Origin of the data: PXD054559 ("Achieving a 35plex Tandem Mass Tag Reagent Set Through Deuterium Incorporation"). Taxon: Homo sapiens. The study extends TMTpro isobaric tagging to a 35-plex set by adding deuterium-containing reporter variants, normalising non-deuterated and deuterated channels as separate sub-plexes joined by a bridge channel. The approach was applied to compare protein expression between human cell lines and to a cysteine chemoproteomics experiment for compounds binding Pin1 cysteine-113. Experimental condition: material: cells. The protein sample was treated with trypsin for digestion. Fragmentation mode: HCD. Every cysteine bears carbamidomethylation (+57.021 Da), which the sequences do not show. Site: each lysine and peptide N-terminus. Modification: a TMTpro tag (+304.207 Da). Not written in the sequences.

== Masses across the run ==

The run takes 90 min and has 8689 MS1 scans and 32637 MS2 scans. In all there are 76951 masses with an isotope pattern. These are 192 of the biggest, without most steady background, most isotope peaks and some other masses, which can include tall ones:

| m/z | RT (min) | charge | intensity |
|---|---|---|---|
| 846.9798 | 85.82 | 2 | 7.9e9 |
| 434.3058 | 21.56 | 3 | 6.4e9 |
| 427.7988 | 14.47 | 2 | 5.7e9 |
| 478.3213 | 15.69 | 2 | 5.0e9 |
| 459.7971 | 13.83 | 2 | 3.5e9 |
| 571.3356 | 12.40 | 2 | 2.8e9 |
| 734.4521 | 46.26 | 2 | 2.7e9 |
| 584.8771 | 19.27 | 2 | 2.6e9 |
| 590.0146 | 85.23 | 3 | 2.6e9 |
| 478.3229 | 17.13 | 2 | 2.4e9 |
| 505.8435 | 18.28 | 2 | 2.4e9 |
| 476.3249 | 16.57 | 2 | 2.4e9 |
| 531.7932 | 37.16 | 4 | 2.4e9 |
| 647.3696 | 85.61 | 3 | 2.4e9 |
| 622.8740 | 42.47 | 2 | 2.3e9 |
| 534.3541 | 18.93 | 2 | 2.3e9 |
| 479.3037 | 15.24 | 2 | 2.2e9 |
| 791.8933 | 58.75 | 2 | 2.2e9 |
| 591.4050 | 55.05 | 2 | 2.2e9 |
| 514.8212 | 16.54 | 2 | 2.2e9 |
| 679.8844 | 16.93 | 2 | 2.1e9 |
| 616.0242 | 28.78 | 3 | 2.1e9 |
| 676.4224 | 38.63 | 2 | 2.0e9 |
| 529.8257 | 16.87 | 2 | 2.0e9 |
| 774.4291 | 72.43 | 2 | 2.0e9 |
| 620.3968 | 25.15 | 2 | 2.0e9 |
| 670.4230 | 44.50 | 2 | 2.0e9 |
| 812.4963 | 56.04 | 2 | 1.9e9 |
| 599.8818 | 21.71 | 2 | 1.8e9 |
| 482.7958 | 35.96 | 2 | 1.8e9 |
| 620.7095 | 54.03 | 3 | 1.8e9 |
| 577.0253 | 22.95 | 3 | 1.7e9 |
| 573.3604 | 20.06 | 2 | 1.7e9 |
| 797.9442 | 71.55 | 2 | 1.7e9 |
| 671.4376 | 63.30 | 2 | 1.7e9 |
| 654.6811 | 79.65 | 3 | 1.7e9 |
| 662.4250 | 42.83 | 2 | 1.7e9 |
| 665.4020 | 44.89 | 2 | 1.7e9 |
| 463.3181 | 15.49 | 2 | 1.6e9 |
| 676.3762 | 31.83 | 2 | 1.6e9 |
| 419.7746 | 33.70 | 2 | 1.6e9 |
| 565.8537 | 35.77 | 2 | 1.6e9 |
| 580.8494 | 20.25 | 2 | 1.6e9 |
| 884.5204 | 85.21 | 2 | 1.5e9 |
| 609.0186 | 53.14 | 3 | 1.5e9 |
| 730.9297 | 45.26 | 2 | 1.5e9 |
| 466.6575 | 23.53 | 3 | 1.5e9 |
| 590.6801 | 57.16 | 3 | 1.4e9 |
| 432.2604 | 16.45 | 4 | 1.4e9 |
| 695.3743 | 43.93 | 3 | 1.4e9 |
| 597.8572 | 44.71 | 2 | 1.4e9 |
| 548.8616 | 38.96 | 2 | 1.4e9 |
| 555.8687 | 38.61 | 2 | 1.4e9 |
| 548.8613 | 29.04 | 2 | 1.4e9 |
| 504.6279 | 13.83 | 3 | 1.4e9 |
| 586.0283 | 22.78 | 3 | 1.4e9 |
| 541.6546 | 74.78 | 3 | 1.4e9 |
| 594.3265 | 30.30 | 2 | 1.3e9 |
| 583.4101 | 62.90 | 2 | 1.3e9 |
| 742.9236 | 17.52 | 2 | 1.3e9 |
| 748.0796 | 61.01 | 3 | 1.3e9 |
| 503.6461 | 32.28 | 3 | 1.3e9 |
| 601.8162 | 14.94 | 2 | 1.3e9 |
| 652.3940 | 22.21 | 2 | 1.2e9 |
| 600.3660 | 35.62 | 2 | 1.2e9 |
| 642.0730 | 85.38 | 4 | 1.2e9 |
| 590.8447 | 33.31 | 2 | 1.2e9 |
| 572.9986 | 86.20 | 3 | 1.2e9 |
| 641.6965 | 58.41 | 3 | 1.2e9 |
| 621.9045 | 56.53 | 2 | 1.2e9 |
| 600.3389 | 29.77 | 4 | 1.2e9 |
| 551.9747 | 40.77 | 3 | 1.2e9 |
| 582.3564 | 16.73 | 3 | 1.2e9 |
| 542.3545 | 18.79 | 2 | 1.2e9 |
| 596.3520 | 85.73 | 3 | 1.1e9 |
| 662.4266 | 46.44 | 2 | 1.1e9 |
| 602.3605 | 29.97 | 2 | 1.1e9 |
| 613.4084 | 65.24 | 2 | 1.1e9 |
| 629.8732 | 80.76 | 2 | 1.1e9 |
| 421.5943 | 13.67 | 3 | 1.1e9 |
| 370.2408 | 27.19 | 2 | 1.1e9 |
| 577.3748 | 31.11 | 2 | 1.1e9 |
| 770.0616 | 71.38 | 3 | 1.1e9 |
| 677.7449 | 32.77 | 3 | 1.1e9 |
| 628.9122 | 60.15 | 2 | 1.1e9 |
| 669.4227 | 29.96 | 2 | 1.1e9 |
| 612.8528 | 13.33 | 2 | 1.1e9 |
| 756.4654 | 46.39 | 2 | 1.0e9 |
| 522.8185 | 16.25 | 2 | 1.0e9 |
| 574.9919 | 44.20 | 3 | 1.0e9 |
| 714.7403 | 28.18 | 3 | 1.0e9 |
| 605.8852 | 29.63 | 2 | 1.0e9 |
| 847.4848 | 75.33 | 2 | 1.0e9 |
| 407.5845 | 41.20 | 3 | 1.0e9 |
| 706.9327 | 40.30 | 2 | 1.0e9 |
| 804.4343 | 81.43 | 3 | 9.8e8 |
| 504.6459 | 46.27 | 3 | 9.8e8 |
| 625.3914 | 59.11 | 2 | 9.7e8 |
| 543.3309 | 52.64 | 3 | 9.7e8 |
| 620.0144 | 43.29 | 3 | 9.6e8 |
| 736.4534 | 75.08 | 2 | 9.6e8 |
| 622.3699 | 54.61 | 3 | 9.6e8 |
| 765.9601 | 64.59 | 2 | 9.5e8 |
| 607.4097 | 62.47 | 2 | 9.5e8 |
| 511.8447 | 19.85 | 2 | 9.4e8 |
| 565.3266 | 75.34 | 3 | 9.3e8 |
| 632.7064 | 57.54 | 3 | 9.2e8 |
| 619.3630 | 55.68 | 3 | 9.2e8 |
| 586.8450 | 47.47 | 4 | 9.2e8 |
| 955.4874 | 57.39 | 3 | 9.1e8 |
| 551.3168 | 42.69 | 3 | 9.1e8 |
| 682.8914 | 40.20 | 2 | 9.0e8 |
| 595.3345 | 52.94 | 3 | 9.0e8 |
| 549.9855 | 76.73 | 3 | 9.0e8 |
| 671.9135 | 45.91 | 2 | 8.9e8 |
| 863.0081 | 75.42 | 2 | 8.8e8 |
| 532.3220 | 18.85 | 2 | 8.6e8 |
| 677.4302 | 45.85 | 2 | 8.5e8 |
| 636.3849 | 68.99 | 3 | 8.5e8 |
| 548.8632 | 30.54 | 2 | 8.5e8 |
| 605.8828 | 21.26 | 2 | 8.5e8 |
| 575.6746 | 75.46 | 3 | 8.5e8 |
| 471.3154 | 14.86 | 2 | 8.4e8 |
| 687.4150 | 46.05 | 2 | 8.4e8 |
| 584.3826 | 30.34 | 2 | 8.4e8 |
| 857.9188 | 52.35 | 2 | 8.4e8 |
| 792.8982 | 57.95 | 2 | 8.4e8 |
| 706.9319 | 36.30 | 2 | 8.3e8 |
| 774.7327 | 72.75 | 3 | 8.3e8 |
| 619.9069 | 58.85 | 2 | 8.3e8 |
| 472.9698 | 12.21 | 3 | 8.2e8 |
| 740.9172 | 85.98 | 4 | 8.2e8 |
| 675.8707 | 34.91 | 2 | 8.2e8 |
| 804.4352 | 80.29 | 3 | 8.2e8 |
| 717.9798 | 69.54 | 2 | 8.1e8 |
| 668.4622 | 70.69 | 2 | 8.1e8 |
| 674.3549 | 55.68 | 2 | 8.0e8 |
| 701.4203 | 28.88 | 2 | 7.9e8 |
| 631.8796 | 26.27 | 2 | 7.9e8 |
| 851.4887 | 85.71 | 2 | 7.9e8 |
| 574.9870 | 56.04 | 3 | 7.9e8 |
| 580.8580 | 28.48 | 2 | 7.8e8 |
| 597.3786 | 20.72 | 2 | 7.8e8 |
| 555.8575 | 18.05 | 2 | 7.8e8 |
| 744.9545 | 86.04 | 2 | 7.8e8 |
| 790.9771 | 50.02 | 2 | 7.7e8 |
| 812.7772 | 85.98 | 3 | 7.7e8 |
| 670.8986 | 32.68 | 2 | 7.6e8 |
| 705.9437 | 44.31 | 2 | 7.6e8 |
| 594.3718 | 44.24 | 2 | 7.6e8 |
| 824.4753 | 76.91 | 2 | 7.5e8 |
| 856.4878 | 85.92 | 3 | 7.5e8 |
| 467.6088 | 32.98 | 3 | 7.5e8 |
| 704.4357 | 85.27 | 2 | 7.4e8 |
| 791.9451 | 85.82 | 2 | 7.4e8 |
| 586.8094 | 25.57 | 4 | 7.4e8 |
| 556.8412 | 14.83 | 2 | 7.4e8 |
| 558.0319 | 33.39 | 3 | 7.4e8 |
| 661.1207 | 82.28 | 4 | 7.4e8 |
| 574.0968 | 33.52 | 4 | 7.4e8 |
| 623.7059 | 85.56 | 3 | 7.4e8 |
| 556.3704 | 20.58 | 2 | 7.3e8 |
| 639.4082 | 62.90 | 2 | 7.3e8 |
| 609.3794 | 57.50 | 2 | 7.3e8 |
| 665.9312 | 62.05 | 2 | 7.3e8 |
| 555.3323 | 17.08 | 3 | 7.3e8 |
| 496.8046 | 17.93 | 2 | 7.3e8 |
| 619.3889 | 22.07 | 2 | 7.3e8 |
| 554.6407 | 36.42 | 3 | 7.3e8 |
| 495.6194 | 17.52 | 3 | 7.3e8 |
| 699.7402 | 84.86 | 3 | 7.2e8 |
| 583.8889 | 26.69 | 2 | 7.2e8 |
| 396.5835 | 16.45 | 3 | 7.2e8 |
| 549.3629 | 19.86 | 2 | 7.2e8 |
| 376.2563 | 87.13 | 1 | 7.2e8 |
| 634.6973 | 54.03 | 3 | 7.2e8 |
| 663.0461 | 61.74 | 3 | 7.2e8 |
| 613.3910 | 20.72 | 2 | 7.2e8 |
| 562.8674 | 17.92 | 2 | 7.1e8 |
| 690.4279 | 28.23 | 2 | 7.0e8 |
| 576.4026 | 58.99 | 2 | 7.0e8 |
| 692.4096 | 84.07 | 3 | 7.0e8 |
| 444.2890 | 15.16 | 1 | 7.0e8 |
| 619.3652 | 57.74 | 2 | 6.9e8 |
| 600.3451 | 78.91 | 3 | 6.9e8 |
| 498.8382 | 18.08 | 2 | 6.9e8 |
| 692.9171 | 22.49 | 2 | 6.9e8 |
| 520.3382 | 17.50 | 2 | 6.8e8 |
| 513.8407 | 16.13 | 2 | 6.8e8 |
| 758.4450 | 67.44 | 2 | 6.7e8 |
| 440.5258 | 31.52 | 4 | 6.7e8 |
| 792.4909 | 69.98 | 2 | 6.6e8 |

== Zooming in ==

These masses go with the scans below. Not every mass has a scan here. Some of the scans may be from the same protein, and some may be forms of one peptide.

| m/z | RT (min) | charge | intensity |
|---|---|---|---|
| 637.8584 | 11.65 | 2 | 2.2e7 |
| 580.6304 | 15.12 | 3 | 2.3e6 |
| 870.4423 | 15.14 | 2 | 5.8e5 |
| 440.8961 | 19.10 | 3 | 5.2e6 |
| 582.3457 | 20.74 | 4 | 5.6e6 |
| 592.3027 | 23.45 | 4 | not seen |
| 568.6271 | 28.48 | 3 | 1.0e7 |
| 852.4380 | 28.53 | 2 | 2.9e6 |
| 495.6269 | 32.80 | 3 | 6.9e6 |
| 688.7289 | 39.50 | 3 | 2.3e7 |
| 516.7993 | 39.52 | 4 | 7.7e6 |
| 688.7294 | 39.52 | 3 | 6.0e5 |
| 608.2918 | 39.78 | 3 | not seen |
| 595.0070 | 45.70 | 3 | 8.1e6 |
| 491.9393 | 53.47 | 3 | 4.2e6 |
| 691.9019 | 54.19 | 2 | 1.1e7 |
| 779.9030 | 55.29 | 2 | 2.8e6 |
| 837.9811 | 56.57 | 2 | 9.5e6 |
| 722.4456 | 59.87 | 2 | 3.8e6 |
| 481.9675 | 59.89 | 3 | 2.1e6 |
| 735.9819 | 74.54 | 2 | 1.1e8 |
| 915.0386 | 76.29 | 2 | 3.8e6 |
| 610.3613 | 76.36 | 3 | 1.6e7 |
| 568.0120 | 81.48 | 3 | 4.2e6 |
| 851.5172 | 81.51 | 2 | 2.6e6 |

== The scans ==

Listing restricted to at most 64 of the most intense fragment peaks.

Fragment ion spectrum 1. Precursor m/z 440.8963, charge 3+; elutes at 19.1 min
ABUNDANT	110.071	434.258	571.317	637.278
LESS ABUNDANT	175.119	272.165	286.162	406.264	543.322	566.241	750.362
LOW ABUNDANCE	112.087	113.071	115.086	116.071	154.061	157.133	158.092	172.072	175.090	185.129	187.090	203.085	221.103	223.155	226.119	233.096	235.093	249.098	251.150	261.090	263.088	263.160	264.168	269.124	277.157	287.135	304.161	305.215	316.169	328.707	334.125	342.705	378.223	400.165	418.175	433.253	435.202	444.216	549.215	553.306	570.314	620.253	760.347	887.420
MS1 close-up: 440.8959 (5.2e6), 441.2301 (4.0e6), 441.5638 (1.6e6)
Top hit: EHLAMMER - 99%
Source protein: Dual specificity protein kinase CLK1 (CLK1, P49759) (or a close relative)
Peak assignments: 110.071 is imm H | 112.087 is imm R-NH3 | 157.133 is internal-LA-CO | 158.092 is y1-NH3 | 175.090 is internal-AM-CO | 175.119 is y1 | 185.129 is internal-LA | 203.085 is internal-AM | 223.155 is internal-HL-CO | 233.096 is internal-ME-CO | 235.093 is internal-MM-CO | 251.150 is internal-HL | 261.090 is internal-ME | 263.088 is internal-MM | 277.157 is b2-H2O²⁺ | 286.162 is b2²⁺ | 287.135 is y2-NH3 | 304.161 is y2 | 305.215 is cleaved tag | 316.169 is internal-LAM | 334.125 is internal-AMM | 342.705 is b3²⁺ | 378.223 is b4²⁺ | 406.264 is a1 | 418.175 is y3-NH3 | 434.258 is b1 | 435.202 is y3 | 444.216 is y7²⁺ | 543.322 is a2 | 549.215 is y4-NH3 | 553.306 is b2-H2O | 566.241 is y4 | 571.317 is b2 | 620.253 is y5-NH3 | 637.278 is y5 | 750.362 is y6 | 887.420 is y7

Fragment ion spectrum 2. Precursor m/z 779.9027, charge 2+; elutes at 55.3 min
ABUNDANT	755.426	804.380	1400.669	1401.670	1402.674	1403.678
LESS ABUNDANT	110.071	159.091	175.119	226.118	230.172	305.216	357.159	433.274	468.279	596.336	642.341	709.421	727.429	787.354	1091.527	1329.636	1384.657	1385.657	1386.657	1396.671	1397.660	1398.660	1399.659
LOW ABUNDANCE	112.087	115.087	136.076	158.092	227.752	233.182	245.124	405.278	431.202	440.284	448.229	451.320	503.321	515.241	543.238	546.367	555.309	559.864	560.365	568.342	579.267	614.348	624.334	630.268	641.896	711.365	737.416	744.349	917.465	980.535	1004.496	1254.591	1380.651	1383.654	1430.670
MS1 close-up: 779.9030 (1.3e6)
Top hit: YSSIPQMWSR - 99%
Source protein: C-myc promoter-binding protein (DENND4A, Q7Z401)
Peak assignments: 112.087 is imm R-NH3 | 136.076 is imm Y | 158.092 is y1-NH3 | 159.091 is imm W | 175.119 is y1 | 245.124 is y2-NH3 | 305.216 is cleaved tag | 357.159 is internal-PQM | 431.202 is y3-NH3 | 440.284 is a1 | 448.229 is y3 | 468.279 is b1 | 543.238 is internal-PQMW | 555.309 is b2 | 579.267 is y4 | 614.348 is a3 | 624.334 is b3-H2O | 630.268 is internal-PQMWS | 642.341 is b3 | 727.429 is a4 | 737.416 is b4-H2O | 755.426 is b4 | 787.354 is y6-NH3 | 804.380 is y6 | 917.465 is y7 | 980.535 is b6 | 1004.496 is y8 | 1091.527 is y9

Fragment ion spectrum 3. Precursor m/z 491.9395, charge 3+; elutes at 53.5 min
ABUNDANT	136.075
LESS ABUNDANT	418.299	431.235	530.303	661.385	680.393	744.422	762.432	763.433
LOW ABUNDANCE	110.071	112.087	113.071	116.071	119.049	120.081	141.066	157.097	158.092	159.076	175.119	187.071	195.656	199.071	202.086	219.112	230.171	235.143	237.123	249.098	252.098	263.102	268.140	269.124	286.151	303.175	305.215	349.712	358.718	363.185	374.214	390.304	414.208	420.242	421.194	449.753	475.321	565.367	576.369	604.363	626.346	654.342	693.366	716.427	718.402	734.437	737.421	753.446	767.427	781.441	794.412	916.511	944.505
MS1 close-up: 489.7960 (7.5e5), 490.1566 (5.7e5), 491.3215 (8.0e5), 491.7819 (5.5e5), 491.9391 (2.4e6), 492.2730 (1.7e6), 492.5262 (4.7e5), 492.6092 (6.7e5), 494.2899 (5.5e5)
Top hit: IFDTYVGAQR - 99%
Source protein: ELMO domain-containing protein 2 (ELMOD2, Q8IZ81)
Peak assignments: 112.087 is imm R-NH3 | 120.081 is imm F | 136.075 is imm Y | 157.097 is internal-VG | 158.092 is y1-NH3 | 175.119 is y1 | 263.102 is internal-FD | 286.151 is y2-NH3 | 303.175 is y2 | 305.215 is cleaved tag | 374.214 is y3 | 390.304 is a1 | 414.208 is y4-NH3 | 418.299 is b1 | 431.235 is y4 | 530.303 is y5 | 565.367 is b2 | 680.393 is b3 | 693.366 is y6 | 753.446 is a4 | 763.433 is b4-H2O | 781.441 is b4 | 794.412 is y7 | 916.511 is a5 | 944.505 is b5

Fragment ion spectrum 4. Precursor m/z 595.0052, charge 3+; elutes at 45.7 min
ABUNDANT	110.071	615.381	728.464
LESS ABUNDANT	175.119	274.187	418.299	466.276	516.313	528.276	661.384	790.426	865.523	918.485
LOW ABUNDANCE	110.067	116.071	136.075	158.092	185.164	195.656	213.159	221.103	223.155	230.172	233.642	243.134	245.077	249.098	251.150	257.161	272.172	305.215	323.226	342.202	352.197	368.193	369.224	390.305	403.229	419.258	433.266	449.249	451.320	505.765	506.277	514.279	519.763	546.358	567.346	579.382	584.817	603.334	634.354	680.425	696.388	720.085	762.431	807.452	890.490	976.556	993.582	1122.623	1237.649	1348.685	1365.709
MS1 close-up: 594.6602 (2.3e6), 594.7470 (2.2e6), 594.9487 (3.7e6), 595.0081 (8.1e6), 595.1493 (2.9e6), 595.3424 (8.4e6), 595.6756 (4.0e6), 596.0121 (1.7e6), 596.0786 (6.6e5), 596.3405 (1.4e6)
Top hit: IQDEQHLVIEVR - 99%
Source protein: Ubiquitin carboxyl-terminal hydrolase 32 (USP32, Q8NFA0)
Peak assignments: 110.071 is imm H | 158.092 is y1-NH3 | 175.119 is y1 | 185.164 is internal-LV-CO | 213.159 is internal-LV | 223.155 is internal-HL-CO | 243.134 is internal-IE | 245.077 is internal-DE | 251.150 is internal-HL | 257.161 is y2-NH3 | 274.187 is y2 | 305.215 is cleaved tag | 342.202 is internal-VIE | 390.305 is a1 | 403.229 is y3 | 418.299 is b1 | 433.266 is y7²⁺ | 516.313 is y4 | 519.763 is b6-NH3²⁺ | 528.276 is b6²⁺ | 546.358 is b2 | 584.817 is b7²⁺ | 615.381 is y5 | 634.354 is b8²⁺ | 661.384 is b3 | 728.464 is y6 | 762.431 is a4 | 790.426 is b4 | 865.523 is y7 | 890.490 is a5 | 918.485 is b5 | 976.556 is y8-NH3 | 993.582 is y8 | 1122.623 is y9 | 1237.649 is y10 | 1348.685 is y11-NH3 | 1365.709 is y11

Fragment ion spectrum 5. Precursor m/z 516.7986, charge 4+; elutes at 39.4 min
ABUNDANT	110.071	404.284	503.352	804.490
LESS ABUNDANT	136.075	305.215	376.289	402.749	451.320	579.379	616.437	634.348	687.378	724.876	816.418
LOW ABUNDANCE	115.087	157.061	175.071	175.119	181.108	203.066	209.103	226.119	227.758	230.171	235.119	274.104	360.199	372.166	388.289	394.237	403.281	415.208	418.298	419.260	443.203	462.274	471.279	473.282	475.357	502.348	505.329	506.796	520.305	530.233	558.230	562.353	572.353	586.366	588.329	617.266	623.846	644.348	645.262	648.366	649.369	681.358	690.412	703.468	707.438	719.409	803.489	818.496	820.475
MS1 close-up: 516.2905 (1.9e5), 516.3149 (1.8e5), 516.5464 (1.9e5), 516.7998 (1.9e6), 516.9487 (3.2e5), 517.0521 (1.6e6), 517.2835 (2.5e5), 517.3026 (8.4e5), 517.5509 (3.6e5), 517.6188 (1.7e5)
Top hit: VVLSDAYAHPQQK - 99%
Source protein: Tumor necrosis factor receptor type 1-associated DEATH domain protein (TRADD, Q15628)
Peak assignments: 110.071 is imm H | 136.075 is imm Y | 175.071 is internal-SD-CO | 181.108 is internal-AH-CO | 203.066 is internal-SD | 209.103 is internal-AH | 226.119 is internal-PQ | 235.119 is internal-HP | 274.104 is internal-SDA | 305.215 is cleaved tag | 372.166 is internal-YAH | 376.289 is a1 | 394.237 is y4-NH3²⁺ | 402.749 is y4²⁺ | 404.284 is b1 | 443.203 is internal-AYAH | 451.320 is y1 | 471.279 is y5²⁺ | 475.357 is a2 | 503.352 is b2 | 506.796 is y6²⁺ | 562.353 is y2-NH3 | 579.379 is y2 | 588.329 is y7²⁺ | 616.437 is b3 | 623.846 is y8²⁺ | 681.358 is y9²⁺ | 690.412 is y3-NH3 | 703.468 is b4 | 707.438 is y3 | 724.876 is y10²⁺ | 804.490 is y4 | 818.496 is b5

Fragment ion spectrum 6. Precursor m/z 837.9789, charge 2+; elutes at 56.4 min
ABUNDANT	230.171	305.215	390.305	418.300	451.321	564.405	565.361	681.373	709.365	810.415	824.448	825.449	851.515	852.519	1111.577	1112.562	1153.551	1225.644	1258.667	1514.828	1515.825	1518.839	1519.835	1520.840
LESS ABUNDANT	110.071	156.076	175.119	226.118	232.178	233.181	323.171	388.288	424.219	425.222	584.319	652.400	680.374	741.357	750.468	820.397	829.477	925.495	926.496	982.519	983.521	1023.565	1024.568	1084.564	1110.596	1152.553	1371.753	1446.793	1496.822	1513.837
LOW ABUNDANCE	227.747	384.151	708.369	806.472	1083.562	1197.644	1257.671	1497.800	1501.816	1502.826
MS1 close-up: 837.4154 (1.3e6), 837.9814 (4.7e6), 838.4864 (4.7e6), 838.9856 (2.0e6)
Top hit: LFSGDTGEIK - 99%
Source protein: RuvB-like 2 (RUVBL2, Q9Y230)
Peak assignments: 305.215 is cleaved tag | 390.305 is a1 | 418.300 is b1 | 451.321 is y1 | 564.405 is y2 | 652.400 is b3 | 750.468 is y4 | 824.448 is b5 | 825.449 is b5 M+1 | 829.477 is p-NH3²⁺ | 851.515 is y5 | 925.495 is b6 | 982.519 is b7 | 983.521 is b7 M+1 | 1023.565 is y7 | 1110.596 is y8 | 1257.671 is y9

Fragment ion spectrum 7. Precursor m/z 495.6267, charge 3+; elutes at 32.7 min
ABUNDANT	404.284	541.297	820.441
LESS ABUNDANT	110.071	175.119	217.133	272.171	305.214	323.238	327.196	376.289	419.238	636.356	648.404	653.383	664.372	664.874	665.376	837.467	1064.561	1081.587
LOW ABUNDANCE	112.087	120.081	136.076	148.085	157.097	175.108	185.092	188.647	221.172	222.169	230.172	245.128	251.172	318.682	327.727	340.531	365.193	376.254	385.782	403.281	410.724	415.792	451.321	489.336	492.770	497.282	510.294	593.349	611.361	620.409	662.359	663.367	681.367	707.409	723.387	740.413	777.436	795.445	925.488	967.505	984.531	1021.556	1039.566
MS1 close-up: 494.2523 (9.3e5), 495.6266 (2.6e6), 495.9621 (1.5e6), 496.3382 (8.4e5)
Top hit: VPFPSPQRPR - 99%
Source protein: C-myc promoter-binding protein (DENND4A, Q7Z401) (or a close relative)
Peak assignments: 112.087 is imm R-NH3 | 120.081 is imm F | 157.097 is internal-PS-CO | 175.119 is y1 | 185.092 is internal-PS | 217.133 is internal-PF-CO | 245.128 is internal-PF | 272.171 is y2 | 305.214 is cleaved tag | 318.682 is y5-NH3²⁺ | 327.196 is y5²⁺ | 376.289 is a1 | 404.284 is b1 | 410.724 is y7-NH3²⁺ | 419.238 is y7²⁺ | 492.770 is y8²⁺ | 541.297 is y9²⁺ | 620.409 is a3 | 636.356 is y5-NH3 | 648.404 is b3 | 653.383 is y5 | 723.387 is y6-NH3 | 740.413 is y6 | 820.441 is y7-NH3 | 837.467 is y7 | 967.505 is y8-NH3 | 984.531 is y8 | 1064.561 is y9-NH3 | 1081.587 is y9

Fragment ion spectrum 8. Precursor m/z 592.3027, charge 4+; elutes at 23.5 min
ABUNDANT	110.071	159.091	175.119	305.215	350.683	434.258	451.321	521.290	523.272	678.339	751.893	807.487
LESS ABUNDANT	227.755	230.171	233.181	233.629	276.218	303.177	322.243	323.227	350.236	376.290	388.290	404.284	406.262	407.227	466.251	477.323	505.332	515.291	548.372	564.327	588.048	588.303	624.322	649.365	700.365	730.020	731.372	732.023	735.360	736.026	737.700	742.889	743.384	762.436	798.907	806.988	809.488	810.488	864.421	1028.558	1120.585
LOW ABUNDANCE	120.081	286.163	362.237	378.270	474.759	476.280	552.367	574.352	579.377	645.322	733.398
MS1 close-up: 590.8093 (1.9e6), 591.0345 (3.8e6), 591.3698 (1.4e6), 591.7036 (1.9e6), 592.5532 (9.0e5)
Top hit: GNSDWPERPGLTQTGPGHR - 99%
Source protein: Ankyrin repeat domain-containing protein 27 (ANKRD27, Q96NW4)
Peak assignments: 110.071 is imm H | 159.091 is imm W | 175.119 is y1 | 233.629 is y4²⁺ | 305.215 is cleaved tag | 362.237 is b1 | 466.251 is y4 | 474.759 is y9-H2O²⁺ | 476.280 is b2 | 523.272 is y5 | 588.048 is p-NH3⁴⁺ | 588.303 is p-NH3⁴⁺ M+1 | 624.322 is y6 | 678.339 is b4 | 731.372 is b18³⁺ | 735.360 is y7-NH3 | 742.889 is y14-H2O²⁺ | 743.384 is y14-NH3²⁺ | 751.893 is y14²⁺ | 798.907 is b12-H2O²⁺ | 864.421 is b5 | 1120.585 is y11

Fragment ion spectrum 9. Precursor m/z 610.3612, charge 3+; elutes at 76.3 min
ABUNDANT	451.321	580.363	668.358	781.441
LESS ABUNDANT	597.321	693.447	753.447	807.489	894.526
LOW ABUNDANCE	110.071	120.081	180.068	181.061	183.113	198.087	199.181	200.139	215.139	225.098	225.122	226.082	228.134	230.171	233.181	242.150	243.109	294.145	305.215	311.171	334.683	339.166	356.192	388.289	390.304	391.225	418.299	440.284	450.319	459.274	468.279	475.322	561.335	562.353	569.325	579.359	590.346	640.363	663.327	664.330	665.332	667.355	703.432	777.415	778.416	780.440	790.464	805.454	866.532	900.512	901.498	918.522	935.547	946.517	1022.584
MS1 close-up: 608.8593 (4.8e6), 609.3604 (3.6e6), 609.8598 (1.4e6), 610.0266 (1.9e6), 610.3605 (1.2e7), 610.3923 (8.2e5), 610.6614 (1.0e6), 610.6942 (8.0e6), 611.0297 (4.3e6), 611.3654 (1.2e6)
Top hit: YEAIIQNLEK - 99%
Source protein: RB1-inducible coiled-coil protein 1 (RB1CC1, Q8TDY2)
Peak assignments: 200.139 is internal-NL-CO | 228.134 is internal-NL | 242.150 is internal-IQ | 243.109 is internal-QN | 305.215 is cleaved tag | 356.192 is internal-IQN | 440.284 is a1 | 451.321 is y1 | 459.274 is y5-H2O²⁺ | 468.279 is b1 | 562.353 is y2-H2O | 569.325 is a2 | 580.363 is y2 | 597.321 is b2 | 640.363 is a3 | 668.358 is b3 | 693.447 is y3 | 753.447 is a4 | 781.441 is b4 | 790.464 is y4-NH3 | 807.489 is y4 | 866.532 is a5 | 894.526 is b5 | 918.522 is y5-NH3 | 935.547 is y5 | 1022.584 is b6

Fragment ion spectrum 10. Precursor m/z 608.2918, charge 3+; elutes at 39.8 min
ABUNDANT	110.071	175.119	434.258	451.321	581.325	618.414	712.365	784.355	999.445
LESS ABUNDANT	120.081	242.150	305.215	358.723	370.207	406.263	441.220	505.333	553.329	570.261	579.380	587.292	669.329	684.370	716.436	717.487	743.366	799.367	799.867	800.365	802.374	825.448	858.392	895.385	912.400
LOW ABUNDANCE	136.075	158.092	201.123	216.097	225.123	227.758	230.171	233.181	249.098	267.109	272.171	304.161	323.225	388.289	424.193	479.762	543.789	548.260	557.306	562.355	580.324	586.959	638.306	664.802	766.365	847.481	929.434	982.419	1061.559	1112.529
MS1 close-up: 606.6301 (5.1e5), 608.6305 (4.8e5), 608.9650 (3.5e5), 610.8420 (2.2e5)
Top hit: not identified

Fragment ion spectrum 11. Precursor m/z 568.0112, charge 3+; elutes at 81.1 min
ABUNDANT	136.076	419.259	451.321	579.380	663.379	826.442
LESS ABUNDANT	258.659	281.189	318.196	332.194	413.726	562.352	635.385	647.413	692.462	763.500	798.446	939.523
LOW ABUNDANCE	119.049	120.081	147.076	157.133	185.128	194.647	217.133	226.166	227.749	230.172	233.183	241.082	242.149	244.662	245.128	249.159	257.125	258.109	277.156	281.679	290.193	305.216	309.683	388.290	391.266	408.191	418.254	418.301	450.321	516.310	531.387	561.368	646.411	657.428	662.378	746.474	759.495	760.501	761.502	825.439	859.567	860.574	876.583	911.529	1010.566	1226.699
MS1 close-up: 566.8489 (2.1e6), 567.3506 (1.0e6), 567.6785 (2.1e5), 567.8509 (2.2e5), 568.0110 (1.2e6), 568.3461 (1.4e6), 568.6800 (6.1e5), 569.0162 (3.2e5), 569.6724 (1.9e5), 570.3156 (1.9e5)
Top hit: NPFYLALQK - 99%
Source protein: Ankyrin repeat domain-containing protein 27 (ANKRD27, Q96NW4)
Peak assignments: 120.081 is imm F | 136.076 is imm Y | 157.133 is internal-LA-CO | 185.128 is internal-LA | 217.133 is internal-PF-CO | 226.166 is y1²⁺ | 242.149 is internal-LQ | 245.128 is internal-PF | 249.159 is internal-YL-CO | 277.156 is internal-YL | 281.679 is y2-NH3²⁺ | 290.193 is y2²⁺ | 305.216 is cleaved tag | 391.266 is a1 | 408.191 is internal-PFY | 419.259 is b1 | 451.321 is y1 | 516.310 is b2 | 561.368 is y2-H2O | 562.352 is y2-NH3 | 579.380 is y2 | 635.385 is a3 | 663.379 is b3 | 692.462 is y3 | 746.474 is y4-NH3 | 763.500 is y4 | 798.446 is a4 | 826.442 is b4 | 876.583 is y5 | 911.529 is a5 | 939.523 is b5 | 1010.566 is b6

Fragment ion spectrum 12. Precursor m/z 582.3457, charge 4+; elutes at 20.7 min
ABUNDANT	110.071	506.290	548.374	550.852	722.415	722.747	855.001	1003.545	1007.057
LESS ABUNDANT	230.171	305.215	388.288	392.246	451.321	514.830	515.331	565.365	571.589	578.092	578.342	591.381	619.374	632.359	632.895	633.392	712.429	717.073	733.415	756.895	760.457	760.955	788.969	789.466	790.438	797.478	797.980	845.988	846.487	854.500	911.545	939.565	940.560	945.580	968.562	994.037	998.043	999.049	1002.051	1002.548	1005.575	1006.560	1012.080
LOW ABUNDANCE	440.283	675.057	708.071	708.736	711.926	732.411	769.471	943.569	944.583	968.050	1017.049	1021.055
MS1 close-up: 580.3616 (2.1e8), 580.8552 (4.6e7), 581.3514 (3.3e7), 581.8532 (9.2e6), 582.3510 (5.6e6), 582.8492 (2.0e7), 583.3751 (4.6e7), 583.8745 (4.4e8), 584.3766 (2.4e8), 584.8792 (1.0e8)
Top hit: SNINGPGTPRPLNRPK - 99%
Source protein: Serine/threonine-protein phosphatase 4 regulatory subunit 2 (PPP4R2, Q9NY27)
Peak assignments: 305.215 is cleaved tag | 392.246 is b1 | 451.321 is y1 | 506.290 is b2 | 514.830 is y6²⁺ | 515.331 is y6²⁺ M+1 | 548.374 is y2 | 578.092 is p-NH3⁴⁺ | 578.342 is internal-PRPLN | 591.381 is a3 | 619.374 is b3 | 632.895 is y8-NH3²⁺ | 633.392 is y8-NH3²⁺ M+1 | 711.926 is y10-NH3²⁺ | 712.429 is y10-NH3²⁺ M+1 | 733.415 is b4 | 760.457 is y11-NH3²⁺ | 760.955 is y11-NH3²⁺ M+1 | 788.969 is y12-NH3²⁺ | 789.466 is y12-NH3²⁺ M+1 | 790.438 is b5 | 797.478 is y12²⁺ | 797.980 is y12²⁺ M+1 | 845.988 is y13-NH3²⁺ | 846.487 is y13-NH3²⁺ M+1 | 854.500 is y13²⁺ | 855.001 is y13²⁺ M+1

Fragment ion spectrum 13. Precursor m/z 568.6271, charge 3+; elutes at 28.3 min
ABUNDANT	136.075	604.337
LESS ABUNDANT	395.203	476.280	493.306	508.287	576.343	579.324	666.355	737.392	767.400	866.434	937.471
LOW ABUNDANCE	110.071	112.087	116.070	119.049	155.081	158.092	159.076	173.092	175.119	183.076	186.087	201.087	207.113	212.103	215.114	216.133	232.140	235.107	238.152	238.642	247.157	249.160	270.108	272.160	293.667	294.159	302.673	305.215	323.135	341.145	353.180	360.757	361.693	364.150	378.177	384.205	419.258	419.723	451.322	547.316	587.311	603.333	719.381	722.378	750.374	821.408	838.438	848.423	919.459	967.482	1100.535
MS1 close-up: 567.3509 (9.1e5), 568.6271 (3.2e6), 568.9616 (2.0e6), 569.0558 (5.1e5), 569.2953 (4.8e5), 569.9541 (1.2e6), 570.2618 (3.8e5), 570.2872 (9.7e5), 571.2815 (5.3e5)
Top hit: NGQYAEASALYGR - 99%
Source protein: Mitochondrial import receptor subunit TOM34 (TOMM34, Q15785)
Peak assignments: 112.087 is imm R-NH3 | 136.075 is imm Y | 158.092 is y1-NH3 | 159.076 is internal-AS | 173.092 is internal-AE-CO | 175.119 is y1 | 183.076 is internal-AE-H2O | 186.087 is internal-GQ | 201.087 is internal-AE | 207.113 is internal-YA-CO | 215.114 is y2-NH3 | 232.140 is y2 | 235.107 is internal-YA | 272.160 is internal-SAL | 305.215 is cleaved tag | 364.150 is internal-YAE | 378.177 is y3-NH3 | 395.203 is y3 | 419.258 is b1 | 476.280 is b2 | 508.287 is y4 | 576.343 is a3 | 579.324 is y5 | 587.311 is b3-NH3 | 604.337 is b3 | 666.355 is y6 | 719.381 is y7-H2O | 737.392 is y7 | 750.374 is b4-NH3 | 767.400 is b4 | 821.408 is b5-NH3 | 838.438 is b5 | 848.423 is y8-H2O | 866.434 is y8 | 919.459 is y9-H2O | 937.471 is y9 | 967.482 is b6 | 1100.535 is y10

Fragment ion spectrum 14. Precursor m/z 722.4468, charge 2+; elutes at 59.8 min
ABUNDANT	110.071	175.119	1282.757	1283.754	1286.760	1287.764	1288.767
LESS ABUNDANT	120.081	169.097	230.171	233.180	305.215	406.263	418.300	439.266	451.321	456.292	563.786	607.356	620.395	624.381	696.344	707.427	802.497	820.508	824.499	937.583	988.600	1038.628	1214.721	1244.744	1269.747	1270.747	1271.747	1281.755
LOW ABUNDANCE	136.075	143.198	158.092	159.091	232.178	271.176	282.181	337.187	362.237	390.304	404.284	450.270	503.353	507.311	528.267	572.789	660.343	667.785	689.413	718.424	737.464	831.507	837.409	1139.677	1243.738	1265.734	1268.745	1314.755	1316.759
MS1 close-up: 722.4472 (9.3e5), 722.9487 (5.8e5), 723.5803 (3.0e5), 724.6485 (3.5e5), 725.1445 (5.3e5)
Top hit: TTLSLPAPAIR - 99%
Source protein: Phospholipid phosphatase 3 (PLPP3, O14495)
Peak assignments: 158.092 is y1-NH3 | 175.119 is y1 | 271.176 is y2-NH3 | 282.181 is internal-LPA | 305.215 is cleaved tag | 337.187 is internal-PAPA | 406.263 is b1 | 439.266 is y4-NH3 | 450.270 is internal-PAPAI | 456.292 is y4 | 507.311 is b2 | 607.356 is y6-NH3 | 620.395 is b3 | 624.381 is y6 | 689.413 is b4-H2O | 707.427 is b4 | 737.464 is y7 | 802.497 is b5-H2O | 820.508 is b5 | 824.499 is y8 | 937.583 is y9 | 988.600 is b7 | 1038.628 is y10

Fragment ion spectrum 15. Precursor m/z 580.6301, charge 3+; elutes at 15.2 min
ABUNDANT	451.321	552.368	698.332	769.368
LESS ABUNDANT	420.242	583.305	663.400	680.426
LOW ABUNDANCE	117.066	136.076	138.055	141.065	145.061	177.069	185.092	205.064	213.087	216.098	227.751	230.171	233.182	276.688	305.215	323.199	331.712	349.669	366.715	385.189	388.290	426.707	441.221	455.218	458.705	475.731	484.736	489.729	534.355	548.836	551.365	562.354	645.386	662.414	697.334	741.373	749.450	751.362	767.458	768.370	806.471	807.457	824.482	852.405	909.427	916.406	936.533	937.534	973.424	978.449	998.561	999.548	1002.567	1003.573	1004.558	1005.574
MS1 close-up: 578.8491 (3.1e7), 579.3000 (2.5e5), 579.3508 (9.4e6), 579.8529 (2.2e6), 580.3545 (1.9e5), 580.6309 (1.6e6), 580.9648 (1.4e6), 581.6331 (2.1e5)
Top hit: DYDAM(ox)GSQTK - 99%
Source protein: RuvB-like 2 (RUVBL2, Q9Y230)
Peak assignments: 117.066 is internal-GS-CO | 136.076 is imm Y | 145.061 is internal-GS | 177.069 is internal-M(ox)G-CO | 205.064 is internal-M(ox)G | 216.098 is internal-SQ | 276.688 is y2²⁺ | 305.215 is cleaved tag | 331.712 is y3-H2O²⁺ | 420.242 is b1 | 451.321 is y1 | 534.355 is y2-H2O | 552.368 is y2 | 583.305 is b2 | 662.414 is y3-H2O | 663.400 is y3-NH3 | 680.426 is y3 | 698.332 is b3 | 741.373 is a4 | 749.450 is y4-H2O | 751.362 is b4-H2O | 767.458 is y4 | 769.368 is b4 | 806.471 is y5-H2O | 807.457 is y5-NH3 | 824.482 is y5 | 852.405 is b5-CH4SO | 909.427 is b6-CH4SO | 916.406 is b5 | 973.424 is b6

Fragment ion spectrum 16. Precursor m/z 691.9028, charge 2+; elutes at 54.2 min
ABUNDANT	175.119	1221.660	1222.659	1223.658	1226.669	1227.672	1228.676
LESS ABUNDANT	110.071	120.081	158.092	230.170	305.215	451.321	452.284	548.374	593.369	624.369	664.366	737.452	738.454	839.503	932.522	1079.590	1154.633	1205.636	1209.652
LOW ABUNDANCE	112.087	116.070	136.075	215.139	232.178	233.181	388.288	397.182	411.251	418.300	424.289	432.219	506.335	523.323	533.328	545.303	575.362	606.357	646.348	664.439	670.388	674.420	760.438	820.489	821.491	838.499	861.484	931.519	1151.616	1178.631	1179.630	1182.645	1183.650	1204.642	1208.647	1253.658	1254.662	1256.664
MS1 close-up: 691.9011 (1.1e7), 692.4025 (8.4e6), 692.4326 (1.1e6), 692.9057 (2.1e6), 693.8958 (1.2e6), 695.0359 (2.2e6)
Top hit: FATLTLQER - 99%
Source protein: Dystrophia myotonica WD repeat-containing protein (DMWD, Q09019)
Peak assignments: 112.087 is imm R-NH3 | 120.081 is imm F | 158.092 is y1-NH3 | 175.119 is y1 | 305.215 is cleaved tag | 424.289 is a1 | 432.219 is y3 | 452.284 is b1 | 523.323 is b2 | 545.303 is y4 | 606.357 is b3-H2O | 624.369 is b3 | 646.348 is y5 | 737.452 is b4 | 820.489 is b5-H2O | 838.499 is b5 | 931.519 is y8

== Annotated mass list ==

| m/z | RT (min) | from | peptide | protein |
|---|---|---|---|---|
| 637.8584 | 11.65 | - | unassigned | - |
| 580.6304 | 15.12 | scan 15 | DYDAM(ox)GSQTK | RUVBL2 |
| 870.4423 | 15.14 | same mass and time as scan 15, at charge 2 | DYDAM(ox)GSQTK | RUVBL2 |
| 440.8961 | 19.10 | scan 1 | EHLAMMER | CLK1 (or a close relative) |
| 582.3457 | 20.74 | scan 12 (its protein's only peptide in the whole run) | SNINGPGTPRPLNRPK | PPP4R2 (rests on one peptide) |
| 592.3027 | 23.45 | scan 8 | GNSDWPERPGLTQTGPGHR | ANKRD27 |
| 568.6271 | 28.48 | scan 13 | NGQYAEASALYGR | TOMM34 |
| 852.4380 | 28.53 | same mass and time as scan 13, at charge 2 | NGQYAEASALYGR | TOMM34 |
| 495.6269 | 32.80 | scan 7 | VPFPSPQRPR | DENND4A (or a close relative) |
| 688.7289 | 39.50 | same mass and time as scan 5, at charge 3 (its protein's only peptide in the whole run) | VVLSDAYAHPQQK | TRADD (rests on one peptide) |
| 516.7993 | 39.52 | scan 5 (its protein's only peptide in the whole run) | VVLSDAYAHPQQK | TRADD (rests on one peptide) |
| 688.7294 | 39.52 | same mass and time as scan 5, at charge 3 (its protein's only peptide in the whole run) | VVLSDAYAHPQQK | TRADD (rests on one peptide) |
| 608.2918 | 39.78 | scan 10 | unassigned | - |
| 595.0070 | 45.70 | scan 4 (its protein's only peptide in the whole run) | IQDEQHLVIEVR | USP32 (rests on one peptide) |
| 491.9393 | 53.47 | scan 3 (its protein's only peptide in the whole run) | IFDTYVGAQR | ELMOD2 (rests on one peptide) |
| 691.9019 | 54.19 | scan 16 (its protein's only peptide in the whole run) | FATLTLQER | DMWD (rests on one peptide) |
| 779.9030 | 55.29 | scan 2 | YSSIPQMWSR | DENND4A |
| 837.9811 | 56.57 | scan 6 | LFSGDTGEIK | RUVBL2 |
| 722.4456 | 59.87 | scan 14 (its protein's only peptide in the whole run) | TTLSLPAPAIR | PLPP3 (rests on one peptide) |
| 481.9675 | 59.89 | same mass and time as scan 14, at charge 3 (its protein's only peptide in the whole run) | TTLSLPAPAIR | PLPP3 (rests on one peptide) |
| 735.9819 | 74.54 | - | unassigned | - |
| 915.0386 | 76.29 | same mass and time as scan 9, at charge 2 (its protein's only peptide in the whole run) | YEAIIQNLEK | RB1CC1 (rests on one peptide) |
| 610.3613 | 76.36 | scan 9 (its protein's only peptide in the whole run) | YEAIIQNLEK | RB1CC1 (rests on one peptide) |
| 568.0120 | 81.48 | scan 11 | NPFYLALQK | ANKRD27 |
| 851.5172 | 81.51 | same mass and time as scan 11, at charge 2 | NPFYLALQK | ANKRD27 |

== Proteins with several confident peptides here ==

- Scans 2 and 7: 2 peptides of C-myc promoter-binding protein (DENND4A, Q7Z401). These scans cover residues 356-365 and 753-762 of its 1863 residues. 1 of the peptides could also come from a close relative.
- Scans 6 and 15: 2 peptides of RuvB-like 2 (RUVBL2, Q9Y230). These scans cover residues 214-223 and 260-269 of its 463 residues.
- Scans 8 and 11: 2 peptides of Ankyrin repeat domain-containing protein 27 (ANKRD27, Q96NW4). These scans cover residues 11-19 and 998-1016 of its 1050 residues.